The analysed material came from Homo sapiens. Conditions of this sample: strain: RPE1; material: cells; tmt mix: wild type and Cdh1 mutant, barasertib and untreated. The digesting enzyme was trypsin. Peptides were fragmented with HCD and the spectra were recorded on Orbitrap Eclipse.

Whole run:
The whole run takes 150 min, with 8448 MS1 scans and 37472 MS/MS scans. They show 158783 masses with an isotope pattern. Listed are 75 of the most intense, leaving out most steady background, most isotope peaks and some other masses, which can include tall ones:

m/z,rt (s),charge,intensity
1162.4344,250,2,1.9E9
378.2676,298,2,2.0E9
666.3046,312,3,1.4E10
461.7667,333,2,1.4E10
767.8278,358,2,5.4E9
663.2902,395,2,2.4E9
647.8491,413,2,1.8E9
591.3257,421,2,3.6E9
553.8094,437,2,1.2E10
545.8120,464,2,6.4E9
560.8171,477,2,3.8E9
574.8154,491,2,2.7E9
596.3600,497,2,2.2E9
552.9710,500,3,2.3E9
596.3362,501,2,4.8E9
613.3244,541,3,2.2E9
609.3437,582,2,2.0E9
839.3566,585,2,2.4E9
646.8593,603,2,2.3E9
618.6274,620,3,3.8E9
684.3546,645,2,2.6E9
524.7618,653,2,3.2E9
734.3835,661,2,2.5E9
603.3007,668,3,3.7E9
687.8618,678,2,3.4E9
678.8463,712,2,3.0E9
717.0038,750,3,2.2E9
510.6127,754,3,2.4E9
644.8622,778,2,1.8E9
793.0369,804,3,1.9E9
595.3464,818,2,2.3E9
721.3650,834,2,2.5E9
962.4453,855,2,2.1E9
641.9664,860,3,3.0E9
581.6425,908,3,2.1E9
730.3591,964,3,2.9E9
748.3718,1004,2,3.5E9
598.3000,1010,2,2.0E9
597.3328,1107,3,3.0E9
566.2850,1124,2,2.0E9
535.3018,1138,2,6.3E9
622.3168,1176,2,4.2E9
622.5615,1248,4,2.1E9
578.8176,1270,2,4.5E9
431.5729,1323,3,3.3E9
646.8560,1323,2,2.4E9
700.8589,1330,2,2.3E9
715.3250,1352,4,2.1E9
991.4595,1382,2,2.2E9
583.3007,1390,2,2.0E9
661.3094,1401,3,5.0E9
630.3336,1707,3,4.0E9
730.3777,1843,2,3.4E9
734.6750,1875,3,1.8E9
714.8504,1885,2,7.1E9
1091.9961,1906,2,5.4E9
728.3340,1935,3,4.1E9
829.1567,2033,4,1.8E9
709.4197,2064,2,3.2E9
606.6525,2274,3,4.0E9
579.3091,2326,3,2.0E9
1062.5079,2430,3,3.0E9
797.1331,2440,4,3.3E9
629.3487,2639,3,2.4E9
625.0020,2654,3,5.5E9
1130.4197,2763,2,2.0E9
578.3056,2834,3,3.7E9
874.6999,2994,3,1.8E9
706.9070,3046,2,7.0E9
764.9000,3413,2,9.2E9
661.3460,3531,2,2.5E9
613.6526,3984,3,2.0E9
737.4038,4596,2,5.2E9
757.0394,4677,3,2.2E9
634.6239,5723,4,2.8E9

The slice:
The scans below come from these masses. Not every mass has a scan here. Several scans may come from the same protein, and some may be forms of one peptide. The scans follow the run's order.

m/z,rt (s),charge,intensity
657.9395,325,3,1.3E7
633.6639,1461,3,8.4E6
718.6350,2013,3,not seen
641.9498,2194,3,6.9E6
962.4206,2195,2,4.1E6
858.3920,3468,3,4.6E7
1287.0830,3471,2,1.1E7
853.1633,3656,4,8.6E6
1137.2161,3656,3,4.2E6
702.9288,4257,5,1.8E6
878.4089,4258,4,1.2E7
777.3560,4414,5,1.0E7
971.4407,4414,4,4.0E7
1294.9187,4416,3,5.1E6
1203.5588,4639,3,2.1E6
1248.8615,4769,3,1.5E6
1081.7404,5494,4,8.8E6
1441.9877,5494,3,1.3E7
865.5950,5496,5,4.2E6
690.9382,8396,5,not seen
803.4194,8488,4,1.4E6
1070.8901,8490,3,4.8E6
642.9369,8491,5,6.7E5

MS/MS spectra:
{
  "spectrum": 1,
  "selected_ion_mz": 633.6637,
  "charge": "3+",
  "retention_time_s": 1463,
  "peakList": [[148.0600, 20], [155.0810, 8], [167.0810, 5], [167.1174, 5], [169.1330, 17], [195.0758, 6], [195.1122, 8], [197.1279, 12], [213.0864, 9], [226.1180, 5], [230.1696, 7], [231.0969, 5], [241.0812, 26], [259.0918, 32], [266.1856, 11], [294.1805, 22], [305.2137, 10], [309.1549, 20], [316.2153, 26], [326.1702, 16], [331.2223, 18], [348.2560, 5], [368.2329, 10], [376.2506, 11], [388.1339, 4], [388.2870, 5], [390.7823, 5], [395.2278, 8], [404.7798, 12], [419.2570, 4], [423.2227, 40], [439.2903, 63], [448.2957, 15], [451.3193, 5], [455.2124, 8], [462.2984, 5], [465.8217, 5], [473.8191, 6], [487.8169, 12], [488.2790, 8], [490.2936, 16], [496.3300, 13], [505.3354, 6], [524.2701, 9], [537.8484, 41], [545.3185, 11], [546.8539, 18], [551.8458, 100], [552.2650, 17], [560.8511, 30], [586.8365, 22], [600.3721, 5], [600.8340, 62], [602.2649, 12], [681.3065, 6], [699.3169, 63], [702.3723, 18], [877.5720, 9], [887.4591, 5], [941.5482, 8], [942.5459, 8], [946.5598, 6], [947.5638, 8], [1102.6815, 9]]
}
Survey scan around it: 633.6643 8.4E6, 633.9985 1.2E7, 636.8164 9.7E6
Hits:
1) [+304.2071]-AK[+304.2071]S[+79.9663]PQPPVEEE [0.99]
Source protein: Heterogeneous nuclear ribonucleoprotein U (HNRNPU, Q00839)
Ions assigned:
148.0600	y1
602.2649	y5
699.3169	y6
376.2506	b1
404.7798	b2++
488.2790	b3++
600.8340	b5++
259.0918	y2-H2O
388.1339	y3-H2O
681.3065	y6-H2O
877.5720	b3-H3PO4
439.2903	b3-H3PO4++
487.8169	b4-H3PO4++
1102.6815	b5-H3PO4
551.8458	b5-H3PO4++
600.3721	b6-H3PO4++
348.2560	a1
947.5638	a3
167.1174	internal PP-CO
169.1330	internal PV-CO
195.1122	internal PP
197.1279	internal PV
226.1180	internal PQ
294.1805	internal PPV
326.1702	internal PVE
423.2227	internal PPVE
455.2124	internal PVEE
552.2650	internal PPVEE
305.2137	cleaved tag

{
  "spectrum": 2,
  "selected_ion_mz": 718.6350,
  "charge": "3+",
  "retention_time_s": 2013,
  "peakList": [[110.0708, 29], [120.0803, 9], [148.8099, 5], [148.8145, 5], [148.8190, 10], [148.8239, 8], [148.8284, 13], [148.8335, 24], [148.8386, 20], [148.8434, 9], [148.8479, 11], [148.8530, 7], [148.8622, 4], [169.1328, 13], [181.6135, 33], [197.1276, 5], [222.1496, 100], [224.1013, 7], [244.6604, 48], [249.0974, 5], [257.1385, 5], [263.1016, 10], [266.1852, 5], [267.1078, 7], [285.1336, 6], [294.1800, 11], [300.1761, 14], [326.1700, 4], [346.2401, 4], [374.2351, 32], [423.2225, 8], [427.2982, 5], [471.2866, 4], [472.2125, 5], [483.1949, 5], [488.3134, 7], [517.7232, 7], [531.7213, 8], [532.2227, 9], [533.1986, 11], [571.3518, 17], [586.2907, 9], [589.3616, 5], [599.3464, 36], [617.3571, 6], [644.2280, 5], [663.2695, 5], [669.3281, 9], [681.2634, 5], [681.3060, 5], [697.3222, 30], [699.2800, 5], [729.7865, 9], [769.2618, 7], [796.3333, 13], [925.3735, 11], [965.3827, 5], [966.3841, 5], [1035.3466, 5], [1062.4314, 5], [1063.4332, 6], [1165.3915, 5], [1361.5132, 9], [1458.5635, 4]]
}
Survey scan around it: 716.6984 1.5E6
Hits:
1) [+304.2071]-S[+79.9663]PQPPVEEEDEHFDD [0.85]
Source protein: Heterogeneous nuclear ribonucleoprotein U (HNRNPU, Q00839)
Ions assigned:
533.1986	y4
1035.3466	y8
472.2125	b1
697.3222	b3
644.2280	y5-H2O
471.2866	b2-H3PO4
599.3464	b3-H3PO4
669.3281	a3
110.0708	immonium H
120.0803	immonium F

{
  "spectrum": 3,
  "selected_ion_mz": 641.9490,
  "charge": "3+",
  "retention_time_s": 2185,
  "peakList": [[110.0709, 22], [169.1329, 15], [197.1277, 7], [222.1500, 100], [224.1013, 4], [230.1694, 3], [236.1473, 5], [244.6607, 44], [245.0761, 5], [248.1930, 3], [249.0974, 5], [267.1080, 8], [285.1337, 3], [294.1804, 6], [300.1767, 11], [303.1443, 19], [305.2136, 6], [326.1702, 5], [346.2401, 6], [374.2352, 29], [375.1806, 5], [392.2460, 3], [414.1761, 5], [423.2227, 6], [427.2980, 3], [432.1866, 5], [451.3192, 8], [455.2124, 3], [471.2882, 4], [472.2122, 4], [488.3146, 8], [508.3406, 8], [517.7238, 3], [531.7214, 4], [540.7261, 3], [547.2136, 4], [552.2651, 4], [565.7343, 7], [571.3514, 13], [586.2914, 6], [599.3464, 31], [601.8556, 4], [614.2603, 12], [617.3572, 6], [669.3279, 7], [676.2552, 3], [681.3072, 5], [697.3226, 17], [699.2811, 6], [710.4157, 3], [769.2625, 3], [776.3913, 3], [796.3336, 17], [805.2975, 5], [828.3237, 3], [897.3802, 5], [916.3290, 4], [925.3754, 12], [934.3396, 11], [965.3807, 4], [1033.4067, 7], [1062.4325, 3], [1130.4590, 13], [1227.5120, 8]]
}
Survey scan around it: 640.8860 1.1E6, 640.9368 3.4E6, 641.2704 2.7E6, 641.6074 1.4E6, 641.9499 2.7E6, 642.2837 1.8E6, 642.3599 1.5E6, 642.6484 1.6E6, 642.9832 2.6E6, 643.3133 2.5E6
Against scan 2, this peptide measures about 230.06 Da lighter. Shared peaks include scan 2's b1 and b3. Moved by the same mass: that scan's y4 to 303.1443 (y2 here), y8 to 805.2975 (y6 here).
Hits:
1) [+304.2071]-S[+79.9663]PQPPVEEEDEHF [0.99]
Source protein: Heterogeneous nuclear ribonucleoprotein U (HNRNPU, Q00839)
Ions assigned:
303.1443	y2
432.1866	y3
547.2136	y4
676.2552	y5
805.2975	y6
934.3396	y7
1033.4067	y8
1130.4590	y9
565.7343	y9++
1227.5120	y10
614.2603	y10++
472.2122	b1
697.3226	b3
285.1337	y2-H2O
414.1761	y3-H2O
916.3290	y7-H2O
471.2882	b2-H3PO4
599.3464	b3-H3PO4
669.3279	a3
294.1804	internal PPV
326.1702	internal PVE
423.2227	internal PPVE
455.2124	internal PVEE
552.2651	internal PPVEE
681.3072	internal PPVEEE
699.2811	internal PVEEED
110.0709	immonium H
305.2136	cleaved tag

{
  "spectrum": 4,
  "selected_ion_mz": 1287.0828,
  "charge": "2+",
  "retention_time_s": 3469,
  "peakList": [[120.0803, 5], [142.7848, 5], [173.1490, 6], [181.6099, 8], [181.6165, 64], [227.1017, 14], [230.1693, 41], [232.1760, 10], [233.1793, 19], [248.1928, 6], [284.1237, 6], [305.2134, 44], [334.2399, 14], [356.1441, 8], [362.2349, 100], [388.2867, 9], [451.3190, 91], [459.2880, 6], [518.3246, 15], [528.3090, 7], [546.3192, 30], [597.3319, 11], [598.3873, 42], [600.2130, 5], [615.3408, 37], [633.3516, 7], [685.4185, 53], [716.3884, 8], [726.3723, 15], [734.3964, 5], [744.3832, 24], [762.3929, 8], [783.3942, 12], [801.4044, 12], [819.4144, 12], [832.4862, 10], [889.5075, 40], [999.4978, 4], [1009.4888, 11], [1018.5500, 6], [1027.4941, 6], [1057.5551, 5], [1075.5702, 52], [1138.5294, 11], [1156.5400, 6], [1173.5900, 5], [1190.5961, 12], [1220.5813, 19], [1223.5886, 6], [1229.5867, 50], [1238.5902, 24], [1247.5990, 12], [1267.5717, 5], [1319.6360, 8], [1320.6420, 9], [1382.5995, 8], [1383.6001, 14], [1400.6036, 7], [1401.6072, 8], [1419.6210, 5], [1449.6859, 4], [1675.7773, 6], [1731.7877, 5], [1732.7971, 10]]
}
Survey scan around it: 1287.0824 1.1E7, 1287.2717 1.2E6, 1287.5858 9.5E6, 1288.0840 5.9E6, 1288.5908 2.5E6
Hits:
1) [+304.2071]-GPSS[+79.9663]EGPEEEDGEGFSFK[+304.2071] [0.98]
Source protein: Matrix-remodeling-associated protein 7 (MXRA7, P84157)
Ions assigned:
451.3190	y1
598.3873	y2
685.4185	y3
832.4862	y4
889.5075	y5
1018.5500	y6
1075.5702	y7
1190.5961	y8
1319.6360	y9
1731.7877	y13
362.2349	b1
459.2880	b2
546.3192	b3
1057.5551	y7-H2O
528.3090	b3-H2O
615.3408	b4-H3PO4
744.3832	b5-H3PO4
801.4044	b6-H3PO4
1027.4941	b8-H3PO4
1156.5400	b9-H3PO4
1400.6036	b11-H3PO4
334.2399	a1
518.3246	a3
227.1017	internal PE
284.1237	internal EGP
356.1441	internal PEE
600.2130	internal PEEED
120.0803	immonium F
305.2134	cleaved tag
1320.6420	y9 iso1
1401.6072	b11-H3PO4 iso1
1732.7971	y13 iso1

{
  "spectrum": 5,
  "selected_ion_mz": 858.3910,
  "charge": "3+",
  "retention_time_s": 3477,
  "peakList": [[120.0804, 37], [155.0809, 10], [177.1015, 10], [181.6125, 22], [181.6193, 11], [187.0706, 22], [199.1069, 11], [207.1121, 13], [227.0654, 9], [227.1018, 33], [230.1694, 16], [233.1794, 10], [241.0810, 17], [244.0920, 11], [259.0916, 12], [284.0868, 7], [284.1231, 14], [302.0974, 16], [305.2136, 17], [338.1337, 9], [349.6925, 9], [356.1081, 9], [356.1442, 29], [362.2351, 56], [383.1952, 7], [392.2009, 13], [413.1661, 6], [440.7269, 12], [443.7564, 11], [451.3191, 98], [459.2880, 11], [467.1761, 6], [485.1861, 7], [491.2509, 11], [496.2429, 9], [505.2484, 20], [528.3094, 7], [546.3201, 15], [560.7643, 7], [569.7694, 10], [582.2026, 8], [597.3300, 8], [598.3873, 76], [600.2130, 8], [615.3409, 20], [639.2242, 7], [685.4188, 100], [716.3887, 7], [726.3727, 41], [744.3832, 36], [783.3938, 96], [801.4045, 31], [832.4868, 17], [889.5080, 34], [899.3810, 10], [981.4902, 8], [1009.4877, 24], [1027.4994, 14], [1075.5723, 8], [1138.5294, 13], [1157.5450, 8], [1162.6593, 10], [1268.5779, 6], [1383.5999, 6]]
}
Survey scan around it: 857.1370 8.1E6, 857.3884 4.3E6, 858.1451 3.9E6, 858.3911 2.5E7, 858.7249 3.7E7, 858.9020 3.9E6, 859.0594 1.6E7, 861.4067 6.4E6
Same neutral mass as scan 4, in a different charge state and at about the same time. Recurring here: that scan's b2, b3, y1, y2, y3, y4, y5 and y7.
Hits:
1) [+304.2071]-GPSS[+79.9663]EGPEEEDGEGFSFK[+304.2071] [0.95]
Source protein: Matrix-remodeling-associated protein 7 (MXRA7, P84157)
Ions assigned:
451.3191	y1
598.3873	y2
685.4188	y3
832.4868	y4
889.5080	y5
1075.5723	y7
362.2351	b1
459.2880	b2
546.3201	b3
899.3810	b6
528.3094	b3-H2O
615.3409	b4-H3PO4
744.3832	b5-H3PO4
801.4045	b6-H3PO4
1027.4994	b8-H3PO4
155.0809	internal GP
187.0706	internal EG
199.1069	internal PE-CO
227.1018	internal PE
241.0810	internal EE-H2O
244.0920	internal GEG
259.0916	internal EE
284.0868	internal EDG-H2O
284.1231	internal EGP
302.0974	internal EDG
338.1337	internal PEE-H2O
356.1442	internal PEE
413.1661	internal EGPE
485.1861	internal PEEE
600.2130	internal PEEED
120.0804	immonium F
305.2136	cleaved tag

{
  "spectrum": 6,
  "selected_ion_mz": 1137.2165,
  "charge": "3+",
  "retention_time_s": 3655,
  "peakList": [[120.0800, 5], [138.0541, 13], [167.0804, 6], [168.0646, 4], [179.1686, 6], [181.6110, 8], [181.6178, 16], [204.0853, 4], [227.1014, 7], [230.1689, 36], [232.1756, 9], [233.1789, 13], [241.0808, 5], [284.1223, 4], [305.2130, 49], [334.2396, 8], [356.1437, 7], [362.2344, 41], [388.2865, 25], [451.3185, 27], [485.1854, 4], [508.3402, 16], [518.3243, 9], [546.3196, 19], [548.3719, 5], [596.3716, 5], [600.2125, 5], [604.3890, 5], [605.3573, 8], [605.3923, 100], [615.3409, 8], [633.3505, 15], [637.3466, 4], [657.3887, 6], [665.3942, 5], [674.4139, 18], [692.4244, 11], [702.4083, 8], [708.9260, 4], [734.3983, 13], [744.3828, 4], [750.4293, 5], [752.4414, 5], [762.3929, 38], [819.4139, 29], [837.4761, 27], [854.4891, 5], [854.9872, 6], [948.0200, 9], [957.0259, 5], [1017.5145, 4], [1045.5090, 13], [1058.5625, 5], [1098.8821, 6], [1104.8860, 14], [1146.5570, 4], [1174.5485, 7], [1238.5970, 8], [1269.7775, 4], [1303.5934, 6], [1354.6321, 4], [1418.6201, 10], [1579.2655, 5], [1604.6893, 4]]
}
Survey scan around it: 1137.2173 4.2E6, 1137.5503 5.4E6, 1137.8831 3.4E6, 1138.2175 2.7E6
Against scan 5, this peptide measures about 836.48 Da heavier. Recurring here: that scan's b1, b3 and y1.
Hits:
1) [+304.2071]-GPSSEGPEEEDGEGFSFK[+304.2071]YS[+79.9663]PGK[+304.2071] [0.95]
Source protein: Matrix-remodeling-associated protein 7 (MXRA7, P84157)
Ions assigned:
451.3185	y1
508.3402	y2
605.3923	y3
362.2344	b1
546.3196	b3
633.3505	b4
762.3929	b5
819.4139	b6
1045.5090	b8
1174.5485	b9
1303.5934	b10
1418.6201	b11
1604.6893	b13
674.4139	y4-H3PO4
837.4761	y5-H3PO4
1269.7775	y6-H3PO4
708.9260	y7-H3PO4++
752.4414	y8-H3PO4++
854.4891	y10-H3PO4++
615.3409	b4-H2O
744.3828	b5-H2O
334.2396	a1
518.3243	a3
605.3573	a4
734.3983	a5
1017.5145	a8
1146.5570	a9
227.1014	internal PE
284.1223	internal EGP
356.1437	internal PEE
485.1854	internal PEEE
596.3716	internal K[+304.2071]Y
600.2125	internal PEEED
120.0800	immonium F
305.2130	cleaved tag
854.9872	y10-H3PO4++ iso1

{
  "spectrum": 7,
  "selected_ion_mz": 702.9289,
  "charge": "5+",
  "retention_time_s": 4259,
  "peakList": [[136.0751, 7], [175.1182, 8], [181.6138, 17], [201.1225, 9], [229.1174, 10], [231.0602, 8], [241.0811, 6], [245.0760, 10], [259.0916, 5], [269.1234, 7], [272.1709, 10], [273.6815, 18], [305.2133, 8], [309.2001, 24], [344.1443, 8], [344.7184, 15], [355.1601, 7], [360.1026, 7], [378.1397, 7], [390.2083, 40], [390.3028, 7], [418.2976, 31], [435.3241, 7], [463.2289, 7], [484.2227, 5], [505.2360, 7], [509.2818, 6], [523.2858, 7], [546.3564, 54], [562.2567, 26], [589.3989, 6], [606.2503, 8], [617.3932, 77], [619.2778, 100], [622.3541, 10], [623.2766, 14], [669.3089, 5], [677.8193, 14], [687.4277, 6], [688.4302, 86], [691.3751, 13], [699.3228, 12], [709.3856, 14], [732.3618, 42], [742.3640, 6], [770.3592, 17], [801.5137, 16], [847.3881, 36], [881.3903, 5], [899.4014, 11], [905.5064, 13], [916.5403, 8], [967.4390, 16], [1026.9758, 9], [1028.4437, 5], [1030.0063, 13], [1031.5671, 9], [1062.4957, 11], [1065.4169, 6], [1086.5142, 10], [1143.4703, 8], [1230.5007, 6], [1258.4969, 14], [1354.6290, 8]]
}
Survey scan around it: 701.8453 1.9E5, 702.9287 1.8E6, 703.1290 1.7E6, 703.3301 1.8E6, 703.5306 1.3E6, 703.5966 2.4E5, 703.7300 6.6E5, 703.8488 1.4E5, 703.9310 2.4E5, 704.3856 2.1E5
Hits:
1) [+304.2071]-LQAALDDEEAGGRPAMEPGNGS[+79.9663]LDLGGDSAGR [0.99]
Source protein: Heterogeneous nuclear ribonucleoprotein U (HNRNPU, Q00839)
Ions assigned:
175.1182	y1
390.2083	y4
505.2360	y5
562.2567	y6
619.2778	y7
732.3618	y8
847.3881	y9
418.2976	b1
546.3564	b2
617.3932	b3
688.4302	b4
801.5137	b5
916.5403	b6
1031.5671	b7
1030.0063	b17++
1086.5142	y12-H3PO4
1354.6290	y15-H3PO4
677.8193	y15-H3PO4++
1026.9758	y22-H3PO4++
1062.4957	y23-H3PO4++
390.3028	a1
589.3989	a3
699.3228	precursor-H2O^5
201.1225	internal LD-CO
229.1174	internal LD
231.0602	internal DD
241.0811	internal EE-H2O
245.0760	internal DE
259.0916	internal EE
269.1234	internal PGN
344.1443	internal LDD
360.1026	internal DDE
305.2133	cleaved tag

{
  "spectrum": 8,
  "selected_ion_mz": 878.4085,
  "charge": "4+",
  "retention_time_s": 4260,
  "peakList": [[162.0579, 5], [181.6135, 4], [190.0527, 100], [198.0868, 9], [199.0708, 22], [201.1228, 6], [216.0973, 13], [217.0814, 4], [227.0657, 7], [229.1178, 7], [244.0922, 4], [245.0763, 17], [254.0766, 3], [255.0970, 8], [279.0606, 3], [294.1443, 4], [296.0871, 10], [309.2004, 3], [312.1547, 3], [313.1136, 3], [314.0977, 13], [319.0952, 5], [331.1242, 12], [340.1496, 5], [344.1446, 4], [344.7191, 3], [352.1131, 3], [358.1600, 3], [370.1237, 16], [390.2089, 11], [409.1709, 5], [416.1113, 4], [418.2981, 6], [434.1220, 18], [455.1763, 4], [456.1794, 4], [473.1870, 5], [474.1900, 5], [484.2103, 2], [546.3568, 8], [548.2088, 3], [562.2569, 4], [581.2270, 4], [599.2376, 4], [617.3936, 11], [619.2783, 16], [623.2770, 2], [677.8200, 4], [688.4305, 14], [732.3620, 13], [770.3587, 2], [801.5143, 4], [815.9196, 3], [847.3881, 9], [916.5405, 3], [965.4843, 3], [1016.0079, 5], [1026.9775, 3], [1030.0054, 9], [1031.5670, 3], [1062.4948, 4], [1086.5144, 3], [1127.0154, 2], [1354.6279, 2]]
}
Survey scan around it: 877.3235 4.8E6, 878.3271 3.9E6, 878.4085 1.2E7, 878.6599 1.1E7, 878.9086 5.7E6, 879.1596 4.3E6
Same neutral mass as scan 7, at another charge and at about the same time. The peaks in common include that scan's b6, b7, b17++, y4, y6, y7, y8 and y9.
Hits:
1) [+304.2071]-LQAALDDEEAGGRPAMEPGNGS[+79.9663]LDLGGDSAGR [0.99]
Source protein: Heterogeneous nuclear ribonucleoprotein U (HNRNPU, Q00839)
Ions assigned:
390.2089	y4
562.2569	y6
619.2783	y7
732.3620	y8
847.3881	y9
418.2981	b1
546.3568	b2
617.3936	b3
688.4305	b4
801.5143	b5
916.5405	b6
1031.5670	b7
815.9196	b13++
965.4843	b16++
1030.0054	b17++
1086.5144	y12-H3PO4
1354.6279	y15-H3PO4
677.8200	y15-H3PO4++
1026.9775	y22-H3PO4++
1062.4948	y23-H3PO4++
1127.0154	y24-H3PO4++
198.0868	internal SAG-H2O
216.0973	internal SAG
331.1242	internal GDSA
344.1446	internal LDD
473.1870	internal LDDE

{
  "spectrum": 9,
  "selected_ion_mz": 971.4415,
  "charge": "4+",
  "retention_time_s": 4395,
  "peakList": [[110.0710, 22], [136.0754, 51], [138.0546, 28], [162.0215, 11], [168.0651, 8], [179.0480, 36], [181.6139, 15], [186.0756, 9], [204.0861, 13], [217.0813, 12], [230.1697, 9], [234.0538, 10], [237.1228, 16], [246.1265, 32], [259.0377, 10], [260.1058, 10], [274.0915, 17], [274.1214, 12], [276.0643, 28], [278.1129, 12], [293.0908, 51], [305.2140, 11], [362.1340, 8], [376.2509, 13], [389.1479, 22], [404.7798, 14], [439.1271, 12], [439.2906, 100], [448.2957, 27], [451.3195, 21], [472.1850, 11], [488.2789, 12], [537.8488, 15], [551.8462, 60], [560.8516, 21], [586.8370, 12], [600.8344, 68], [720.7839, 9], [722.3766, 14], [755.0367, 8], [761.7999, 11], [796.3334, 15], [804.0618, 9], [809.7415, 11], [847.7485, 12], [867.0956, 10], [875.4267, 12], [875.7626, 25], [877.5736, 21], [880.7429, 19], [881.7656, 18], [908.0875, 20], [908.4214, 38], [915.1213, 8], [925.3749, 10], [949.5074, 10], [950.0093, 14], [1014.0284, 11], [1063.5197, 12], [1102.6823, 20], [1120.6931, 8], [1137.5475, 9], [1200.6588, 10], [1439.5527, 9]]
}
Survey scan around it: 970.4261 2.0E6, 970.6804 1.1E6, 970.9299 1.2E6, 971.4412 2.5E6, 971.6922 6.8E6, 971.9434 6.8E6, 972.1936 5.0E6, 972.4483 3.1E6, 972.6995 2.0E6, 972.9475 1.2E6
Compared with scan 1, the neutral mass is about 1983.77 Da heavier. Shared peaks include scan 1's b1, b2++, b3++ and b5++.
Hits:
1) [+304.2071]-AK[+304.2071]S[+79.9663]PQPPVEEEDEHFDDTVVC[+57.0215]LDTYNC[+57.0215] [0.90]
Source protein: Heterogeneous nuclear ribonucleoprotein U (HNRNPU, Q00839)
Ions assigned:
179.0480	y1
293.0908	y2
376.2509	b1
404.7798	b2++
488.2789	b3++
1200.6588	b5
600.8344	b5++
276.0643	y2-NH3
439.1271	y3-NH3
877.5736	b3-H3PO4
439.2906	b3-H3PO4++
1102.6823	b5-H3PO4
551.8462	b5-H3PO4++
949.5074	b12-H3PO4++
1014.0284	b13-H3PO4++
217.0813	internal DT
246.1265	internal C[+57.0215]L-CO
260.1058	internal VC[+57.0215]
274.1214	internal C[+57.0215]L
278.1129	internal YN
389.1479	internal C[+57.0215]LD
110.0710	immonium H
136.0754	immonium Y
305.2140	cleaved tag
950.0093	b12-H3PO4++ iso1

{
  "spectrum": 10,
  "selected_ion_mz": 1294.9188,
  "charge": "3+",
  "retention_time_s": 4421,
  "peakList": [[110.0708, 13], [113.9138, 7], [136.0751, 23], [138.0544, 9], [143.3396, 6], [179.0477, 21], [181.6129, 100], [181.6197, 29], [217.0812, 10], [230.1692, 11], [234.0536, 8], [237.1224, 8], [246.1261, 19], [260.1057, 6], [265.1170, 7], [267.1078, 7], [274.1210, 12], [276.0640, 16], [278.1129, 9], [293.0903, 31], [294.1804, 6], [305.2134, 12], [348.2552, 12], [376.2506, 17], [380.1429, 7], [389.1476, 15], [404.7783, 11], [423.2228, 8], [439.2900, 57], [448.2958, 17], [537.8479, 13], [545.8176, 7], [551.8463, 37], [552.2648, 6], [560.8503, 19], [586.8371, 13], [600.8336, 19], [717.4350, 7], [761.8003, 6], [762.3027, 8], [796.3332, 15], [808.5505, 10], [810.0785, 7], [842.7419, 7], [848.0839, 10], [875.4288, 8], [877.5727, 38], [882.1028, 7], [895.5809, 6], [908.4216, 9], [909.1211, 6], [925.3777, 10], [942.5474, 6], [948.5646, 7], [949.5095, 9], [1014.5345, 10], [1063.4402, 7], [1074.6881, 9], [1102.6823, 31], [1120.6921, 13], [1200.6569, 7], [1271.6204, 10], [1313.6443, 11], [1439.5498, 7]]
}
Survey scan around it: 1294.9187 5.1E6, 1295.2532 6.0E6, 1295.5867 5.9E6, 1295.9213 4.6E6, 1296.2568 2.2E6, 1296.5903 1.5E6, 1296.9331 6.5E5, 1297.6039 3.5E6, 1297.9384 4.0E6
The same neutral mass as scan 9, in a different charge state and at about the same time. Recurring here: scan 9's b1, b2++, b5, b5++, y1 and y2.
Hits:
1) [+304.2071]-AK[+304.2071]S[+79.9663]PQPPVEEEDEHFDDTVVC[+57.0215]LDTYNC[+57.0215] [0.90]
Source protein: Heterogeneous nuclear ribonucleoprotein U (HNRNPU, Q00839)
Ions assigned:
179.0477	y1
293.0903	y2
376.2506	b1
808.5505	b2
404.7783	b2++
1200.6569	b5
600.8336	b5++
276.0640	y2-NH3
877.5727	b3-H3PO4
439.2900	b3-H3PO4++
1102.6823	b5-H3PO4
551.8463	b5-H3PO4++
949.5095	b12-H3PO4++
348.2552	a1
294.1804	internal PPV
380.1429	internal DTY
389.1476	internal C[+57.0215]LD
423.2228	internal PPVE
552.2648	internal PPVEE
110.0708	immonium H
136.0751	immonium Y
305.2134	cleaved tag

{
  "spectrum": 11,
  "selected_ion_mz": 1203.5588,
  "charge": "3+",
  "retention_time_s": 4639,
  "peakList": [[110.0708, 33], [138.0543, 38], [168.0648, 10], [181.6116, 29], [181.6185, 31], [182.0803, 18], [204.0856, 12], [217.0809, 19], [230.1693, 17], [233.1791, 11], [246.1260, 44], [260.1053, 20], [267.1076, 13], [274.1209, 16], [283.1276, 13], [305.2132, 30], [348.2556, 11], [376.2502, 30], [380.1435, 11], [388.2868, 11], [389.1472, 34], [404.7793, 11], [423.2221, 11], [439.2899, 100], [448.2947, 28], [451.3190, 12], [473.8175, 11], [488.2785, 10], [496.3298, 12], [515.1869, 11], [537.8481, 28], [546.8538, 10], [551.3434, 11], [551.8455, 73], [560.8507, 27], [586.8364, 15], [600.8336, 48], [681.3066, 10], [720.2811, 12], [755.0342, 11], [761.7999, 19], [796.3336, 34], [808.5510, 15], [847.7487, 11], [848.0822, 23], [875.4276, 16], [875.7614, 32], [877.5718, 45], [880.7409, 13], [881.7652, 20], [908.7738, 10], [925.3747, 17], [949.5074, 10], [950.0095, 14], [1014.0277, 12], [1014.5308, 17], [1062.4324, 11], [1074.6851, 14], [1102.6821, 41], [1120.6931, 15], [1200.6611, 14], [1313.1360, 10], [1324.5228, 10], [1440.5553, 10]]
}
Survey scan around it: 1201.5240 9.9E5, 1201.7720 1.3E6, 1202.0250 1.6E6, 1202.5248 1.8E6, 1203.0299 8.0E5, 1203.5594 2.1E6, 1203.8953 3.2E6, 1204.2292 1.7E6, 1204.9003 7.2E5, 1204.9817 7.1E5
Relative to scan 10, the neutral mass is about 274.08 Da lighter. Shared peaks include scan 10's b1, b2, b2++, b5 and b5++.
Hits:
1) [+304.2071]-AK[+304.2071]S[+79.9663]PQPPVEEEDEHFDDTVVC[+57.0215]LDTY [0.90]
Source protein: Heterogeneous nuclear ribonucleoprotein U (HNRNPU, Q00839)
Ions assigned:
182.0803	y1
283.1276	y2
376.2502	b1
808.5510	b2
404.7793	b2++
488.2785	b3++
1200.6611	b5
600.8336	b5++
380.1435	y3-H2O
877.5718	b3-H3PO4
439.2899	b3-H3PO4++
1102.6821	b5-H3PO4
551.8455	b5-H3PO4++
949.5074	b12-H3PO4++
1014.0277	b13-H3PO4++
348.2556	a1
389.1472	internal C[+57.0215]LD
423.2221	internal PPVE
515.1869	internal HFDD
681.3066	internal PPVEEE
110.0708	immonium H
305.2132	cleaved tag
950.0095	b12-H3PO4++ iso1
1014.5308	b13-H3PO4++ iso1

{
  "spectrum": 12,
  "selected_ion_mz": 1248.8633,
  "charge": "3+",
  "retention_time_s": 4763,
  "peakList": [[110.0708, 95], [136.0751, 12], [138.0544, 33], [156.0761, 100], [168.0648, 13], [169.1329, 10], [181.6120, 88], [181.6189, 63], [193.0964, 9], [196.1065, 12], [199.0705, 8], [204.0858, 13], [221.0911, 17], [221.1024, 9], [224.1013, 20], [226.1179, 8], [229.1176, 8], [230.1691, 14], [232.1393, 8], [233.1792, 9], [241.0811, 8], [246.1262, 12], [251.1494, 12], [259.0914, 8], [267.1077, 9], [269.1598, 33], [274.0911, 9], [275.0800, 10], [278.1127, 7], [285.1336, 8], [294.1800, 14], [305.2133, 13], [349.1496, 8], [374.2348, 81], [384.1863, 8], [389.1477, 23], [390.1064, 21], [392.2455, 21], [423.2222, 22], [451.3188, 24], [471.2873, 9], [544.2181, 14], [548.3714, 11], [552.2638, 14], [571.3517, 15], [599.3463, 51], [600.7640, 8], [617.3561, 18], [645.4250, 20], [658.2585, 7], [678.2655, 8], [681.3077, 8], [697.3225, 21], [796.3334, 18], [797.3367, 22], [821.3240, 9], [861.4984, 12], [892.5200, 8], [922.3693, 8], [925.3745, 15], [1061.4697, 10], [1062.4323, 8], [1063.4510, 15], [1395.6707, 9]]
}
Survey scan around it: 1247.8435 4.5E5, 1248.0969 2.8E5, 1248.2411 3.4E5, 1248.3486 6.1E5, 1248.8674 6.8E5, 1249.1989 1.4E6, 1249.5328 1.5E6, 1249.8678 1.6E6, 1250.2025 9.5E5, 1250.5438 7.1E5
Hits:
1) [+304.2071]-S[+79.9663]PQPPVEEEDEHFDDTVVC[+57.0215]LDTYNC[+57.0215]DLH [0.90]
Source protein: Heterogeneous nuclear ribonucleoprotein U (HNRNPU, Q00839)
Ions assigned:
156.0761	y1
269.1598	y2
384.1863	y3
544.2181	y4
658.2585	y5
821.3240	y6
922.3693	y7
1062.4323	y17++
697.3225	b3
251.1494	y2-H2O
471.2873	b2-H3PO4
599.3463	b3-H3PO4
892.5200	b6-H3PO4
294.1800	internal PPV
389.1477	internal C[+57.0215]LD
390.1064	internal NC[+57.0215]D
423.2222	internal PPVE
552.2638	internal PPVEE
681.3077	internal PPVEEE
110.0708	immonium H
136.0751	immonium Y
305.2133	cleaved tag

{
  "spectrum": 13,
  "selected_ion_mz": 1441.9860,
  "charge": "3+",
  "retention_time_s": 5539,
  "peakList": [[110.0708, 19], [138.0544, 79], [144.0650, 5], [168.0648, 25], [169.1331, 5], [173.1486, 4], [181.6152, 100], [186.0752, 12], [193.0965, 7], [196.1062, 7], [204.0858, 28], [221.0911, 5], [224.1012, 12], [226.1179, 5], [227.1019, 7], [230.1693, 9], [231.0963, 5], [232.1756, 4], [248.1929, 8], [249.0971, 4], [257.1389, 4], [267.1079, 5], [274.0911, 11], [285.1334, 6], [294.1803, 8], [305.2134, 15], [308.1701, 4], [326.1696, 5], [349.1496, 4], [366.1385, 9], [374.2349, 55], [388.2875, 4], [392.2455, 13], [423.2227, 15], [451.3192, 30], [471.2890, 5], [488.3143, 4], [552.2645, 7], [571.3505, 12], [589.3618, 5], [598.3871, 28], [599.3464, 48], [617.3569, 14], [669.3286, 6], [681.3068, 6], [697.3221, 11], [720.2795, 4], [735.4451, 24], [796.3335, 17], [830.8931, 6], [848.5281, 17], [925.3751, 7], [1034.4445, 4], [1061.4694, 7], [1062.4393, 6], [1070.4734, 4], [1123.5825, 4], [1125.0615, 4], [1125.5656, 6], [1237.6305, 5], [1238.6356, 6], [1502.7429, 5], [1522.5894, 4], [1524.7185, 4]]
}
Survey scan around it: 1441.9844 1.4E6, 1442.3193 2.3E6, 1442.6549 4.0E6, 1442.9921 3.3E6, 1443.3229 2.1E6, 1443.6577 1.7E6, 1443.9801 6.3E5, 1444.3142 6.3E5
Compared with scan 12, the neutral mass is about 579.37 Da heavier. The peaks in common include scan 12's b3. Shifted by that mass: that scan's y1 to 735.4451 (y3 here), y2 to 848.5281 (y4 here), y4 to 1123.5825 (y6 here), y5 to 1237.6305 (y7 here).
Hits:
1) [+304.2071]-S[+79.9663]PQPPVEEEDEHFDDTVVC[+57.0215]LDTYNC[+57.0215]DLHFK[+304.2071] [0.90]
Source protein: Heterogeneous nuclear ribonucleoprotein U (HNRNPU, Q00839)
Ions assigned:
451.3192	y1
598.3871	y2
735.4451	y3
848.5281	y4
1123.5825	y6
1237.6305	y7
697.3221	b3
471.2890	b2-H3PO4
599.3464	b3-H3PO4
830.8931	b12-H3PO4++
669.3286	a3
294.1803	internal PPV
326.1696	internal PVE
423.2227	internal PPVE
552.2645	internal PPVEE
681.3068	internal PPVEEE
110.0708	immonium H
305.2134	cleaved tag
1238.6356	y7 iso1

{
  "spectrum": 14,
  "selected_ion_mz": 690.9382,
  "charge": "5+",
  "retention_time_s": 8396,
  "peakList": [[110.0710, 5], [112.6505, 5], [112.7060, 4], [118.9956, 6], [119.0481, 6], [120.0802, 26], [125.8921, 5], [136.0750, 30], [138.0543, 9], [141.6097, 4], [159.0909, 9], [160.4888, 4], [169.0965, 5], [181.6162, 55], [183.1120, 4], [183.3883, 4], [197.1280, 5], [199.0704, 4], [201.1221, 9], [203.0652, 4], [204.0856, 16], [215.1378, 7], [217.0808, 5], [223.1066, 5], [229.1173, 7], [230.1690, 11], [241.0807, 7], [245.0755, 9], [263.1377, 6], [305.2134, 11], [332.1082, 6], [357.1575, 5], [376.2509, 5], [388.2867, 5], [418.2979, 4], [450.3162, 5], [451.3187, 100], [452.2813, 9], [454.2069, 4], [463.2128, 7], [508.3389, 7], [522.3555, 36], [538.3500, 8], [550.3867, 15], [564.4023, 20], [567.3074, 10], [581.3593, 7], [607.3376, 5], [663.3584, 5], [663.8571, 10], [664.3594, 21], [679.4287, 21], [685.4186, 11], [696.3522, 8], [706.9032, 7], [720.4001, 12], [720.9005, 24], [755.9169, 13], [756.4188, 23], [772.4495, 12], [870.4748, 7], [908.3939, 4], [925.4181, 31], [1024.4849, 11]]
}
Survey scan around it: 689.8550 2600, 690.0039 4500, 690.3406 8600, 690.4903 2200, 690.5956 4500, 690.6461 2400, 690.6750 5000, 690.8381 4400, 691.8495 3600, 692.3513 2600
Hits:
1) [+304.2071]-FDENDVITC[+57.0215]FANFESDEVELSYAK[+304.2071] [0.90]
Source protein: Heterogeneous nuclear ribonucleoprotein U (HNRNPU, Q00839)
Ions assigned:
451.3187	y1
522.3555	y2
685.4186	y3
772.4495	y4
452.2813	b1
567.3074	b2
696.3522	b3
925.4181	b5
1024.4849	b6
908.3939	b5-NH3
332.1082	internal ESD
120.0802	immonium F
136.0750	immonium Y
305.2134	cleaved tag

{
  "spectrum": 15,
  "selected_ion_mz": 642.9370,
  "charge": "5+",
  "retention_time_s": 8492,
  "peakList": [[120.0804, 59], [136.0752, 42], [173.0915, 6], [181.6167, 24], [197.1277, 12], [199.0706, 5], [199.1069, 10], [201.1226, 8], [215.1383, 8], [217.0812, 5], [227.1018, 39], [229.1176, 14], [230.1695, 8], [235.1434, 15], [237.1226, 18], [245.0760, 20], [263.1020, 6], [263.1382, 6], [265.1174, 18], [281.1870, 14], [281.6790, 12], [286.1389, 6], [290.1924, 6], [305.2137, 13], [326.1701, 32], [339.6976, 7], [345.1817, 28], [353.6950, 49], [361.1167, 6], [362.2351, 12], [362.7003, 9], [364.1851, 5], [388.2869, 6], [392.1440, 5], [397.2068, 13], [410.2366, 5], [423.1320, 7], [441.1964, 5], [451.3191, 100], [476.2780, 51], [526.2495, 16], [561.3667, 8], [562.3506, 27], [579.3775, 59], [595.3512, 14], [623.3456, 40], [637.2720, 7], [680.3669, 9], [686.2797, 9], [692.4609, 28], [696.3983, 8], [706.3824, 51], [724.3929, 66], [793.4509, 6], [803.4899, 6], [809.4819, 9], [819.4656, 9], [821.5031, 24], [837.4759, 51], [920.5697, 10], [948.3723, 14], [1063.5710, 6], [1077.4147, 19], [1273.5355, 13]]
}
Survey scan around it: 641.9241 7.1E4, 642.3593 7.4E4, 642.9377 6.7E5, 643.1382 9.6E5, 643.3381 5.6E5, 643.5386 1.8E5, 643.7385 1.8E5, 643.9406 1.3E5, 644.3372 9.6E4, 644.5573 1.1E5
Hits:
1) [+304.2071]-GNFTLPEVAEC[+57.0215]FDEITYVELQK[+304.2071] [0.99]
Source protein: Heterogeneous nuclear ribonucleoprotein U (HNRNPU, Q00839)
Ions assigned:
451.3191	y1
579.3775	y2
290.1924	y2++
692.4609	y3
821.5031	y4
920.5697	y5
362.2351	b1
476.2780	b2
623.3456	b3
724.3929	b4
837.4759	b5
1063.5710	b7
561.3667	y2-H2O
562.3506	y2-NH3
281.6790	y2-NH3++
803.4899	y4-H2O
706.3824	b4-H2O
819.4656	b5-H2O
595.3512	a3
696.3983	a4
809.4819	a5
197.1277	internal TL-H2O
199.1069	internal PE-CO
201.1226	internal EV-CO
215.1383	internal TL
217.0812	internal DE-CO
227.1018	internal PE
229.1176	internal EV
235.1434	internal YV-CO
237.1226	internal TY-CO
245.0760	internal DE
263.1020	internal FD
263.1382	internal YV
265.1174	internal TY
326.1701	internal PEV
361.1167	internal AEC[+57.0215]
364.1851	internal TYV
392.1440	internal FDE
397.2068	internal PEVA
423.1320	internal C[+57.0215]FD
526.2495	internal PEVAE
686.2797	internal PEVAEC[+57.0215]
120.0804	immonium F
136.0752	immonium Y
305.2137	cleaved tag

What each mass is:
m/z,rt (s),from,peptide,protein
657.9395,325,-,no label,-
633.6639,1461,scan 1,[+304.2071]-AK[+304.2071]S[+79.9663]PQPPVEEE,HNRNPU
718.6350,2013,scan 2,[+304.2071]-S[+79.9663]PQPPVEEEDEHFDD,HNRNPU
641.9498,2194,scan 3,[+304.2071]-S[+79.9663]PQPPVEEEDEHF,HNRNPU
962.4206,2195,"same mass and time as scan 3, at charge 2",[+304.2071]-S[+79.9663]PQPPVEEEDEHF,HNRNPU
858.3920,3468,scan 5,[+304.2071]-GPSS[+79.9663]EGPEEEDGEGFSFK[+304.2071],MXRA7
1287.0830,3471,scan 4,[+304.2071]-GPSS[+79.9663]EGPEEEDGEGFSFK[+304.2071],MXRA7
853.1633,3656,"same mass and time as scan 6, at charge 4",[+304.2071]-GPSSEGPEEEDGEGFSFK[+304.2071]YS[+79.9663]PGK[+304.2071],MXRA7
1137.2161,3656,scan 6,[+304.2071]-GPSSEGPEEEDGEGFSFK[+304.2071]YS[+79.9663]PGK[+304.2071],MXRA7
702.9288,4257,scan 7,[+304.2071]-LQAALDDEEAGGRPAMEPGNGS[+79.9663]LDLGGDSAGR,HNRNPU
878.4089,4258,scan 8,[+304.2071]-LQAALDDEEAGGRPAMEPGNGS[+79.9663]LDLGGDSAGR,HNRNPU
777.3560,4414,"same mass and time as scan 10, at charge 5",[+304.2071]-AK[+304.2071]S[+79.9663]PQPPVEEEDEHFDDTVVC[+57.0215]LDTYNC[+57.0215],HNRNPU
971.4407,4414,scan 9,[+304.2071]-AK[+304.2071]S[+79.9663]PQPPVEEEDEHFDDTVVC[+57.0215]LDTYNC[+57.0215],HNRNPU
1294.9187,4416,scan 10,[+304.2071]-AK[+304.2071]S[+79.9663]PQPPVEEEDEHFDDTVVC[+57.0215]LDTYNC[+57.0215],HNRNPU
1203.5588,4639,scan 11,[+304.2071]-AK[+304.2071]S[+79.9663]PQPPVEEEDEHFDDTVVC[+57.0215]LDTY,HNRNPU
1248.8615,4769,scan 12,[+304.2071]-S[+79.9663]PQPPVEEEDEHFDDTVVC[+57.0215]LDTYNC[+57.0215]DLH,HNRNPU
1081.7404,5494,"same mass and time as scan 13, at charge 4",[+304.2071]-S[+79.9663]PQPPVEEEDEHFDDTVVC[+57.0215]LDTYNC[+57.0215]DLHFK[+304.2071],HNRNPU
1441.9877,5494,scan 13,[+304.2071]-S[+79.9663]PQPPVEEEDEHFDDTVVC[+57.0215]LDTYNC[+57.0215]DLHFK[+304.2071],HNRNPU
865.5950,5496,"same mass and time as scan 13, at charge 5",[+304.2071]-S[+79.9663]PQPPVEEEDEHFDDTVVC[+57.0215]LDTYNC[+57.0215]DLHFK[+304.2071],HNRNPU
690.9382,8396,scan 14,[+304.2071]-FDENDVITC[+57.0215]FANFESDEVELSYAK[+304.2071],HNRNPU
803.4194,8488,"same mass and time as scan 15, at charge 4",[+304.2071]-GNFTLPEVAEC[+57.0215]FDEITYVELQK[+304.2071],HNRNPU
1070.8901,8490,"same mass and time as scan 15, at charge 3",[+304.2071]-GNFTLPEVAEC[+57.0215]FDEITYVELQK[+304.2071],HNRNPU
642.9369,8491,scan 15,[+304.2071]-GNFTLPEVAEC[+57.0215]FDEITYVELQK[+304.2071],HNRNPU

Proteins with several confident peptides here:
- Scans 1, 2, 3, 7, 8, 9, 10, 11, 12, 13, 14 and 15: 10 peptides of Heterogeneous nuclear ribonucleoprotein U (HNRNPU, Q00839). These scans cover residues 38-69, 269-300, 400-423 and 638-659 of its 825 residues.
- Scans 4, 5 and 6: 2 peptides of Matrix-remodeling-associated protein 7 (MXRA7, P84157). These scans cover residues 125-147 of its 204 residues.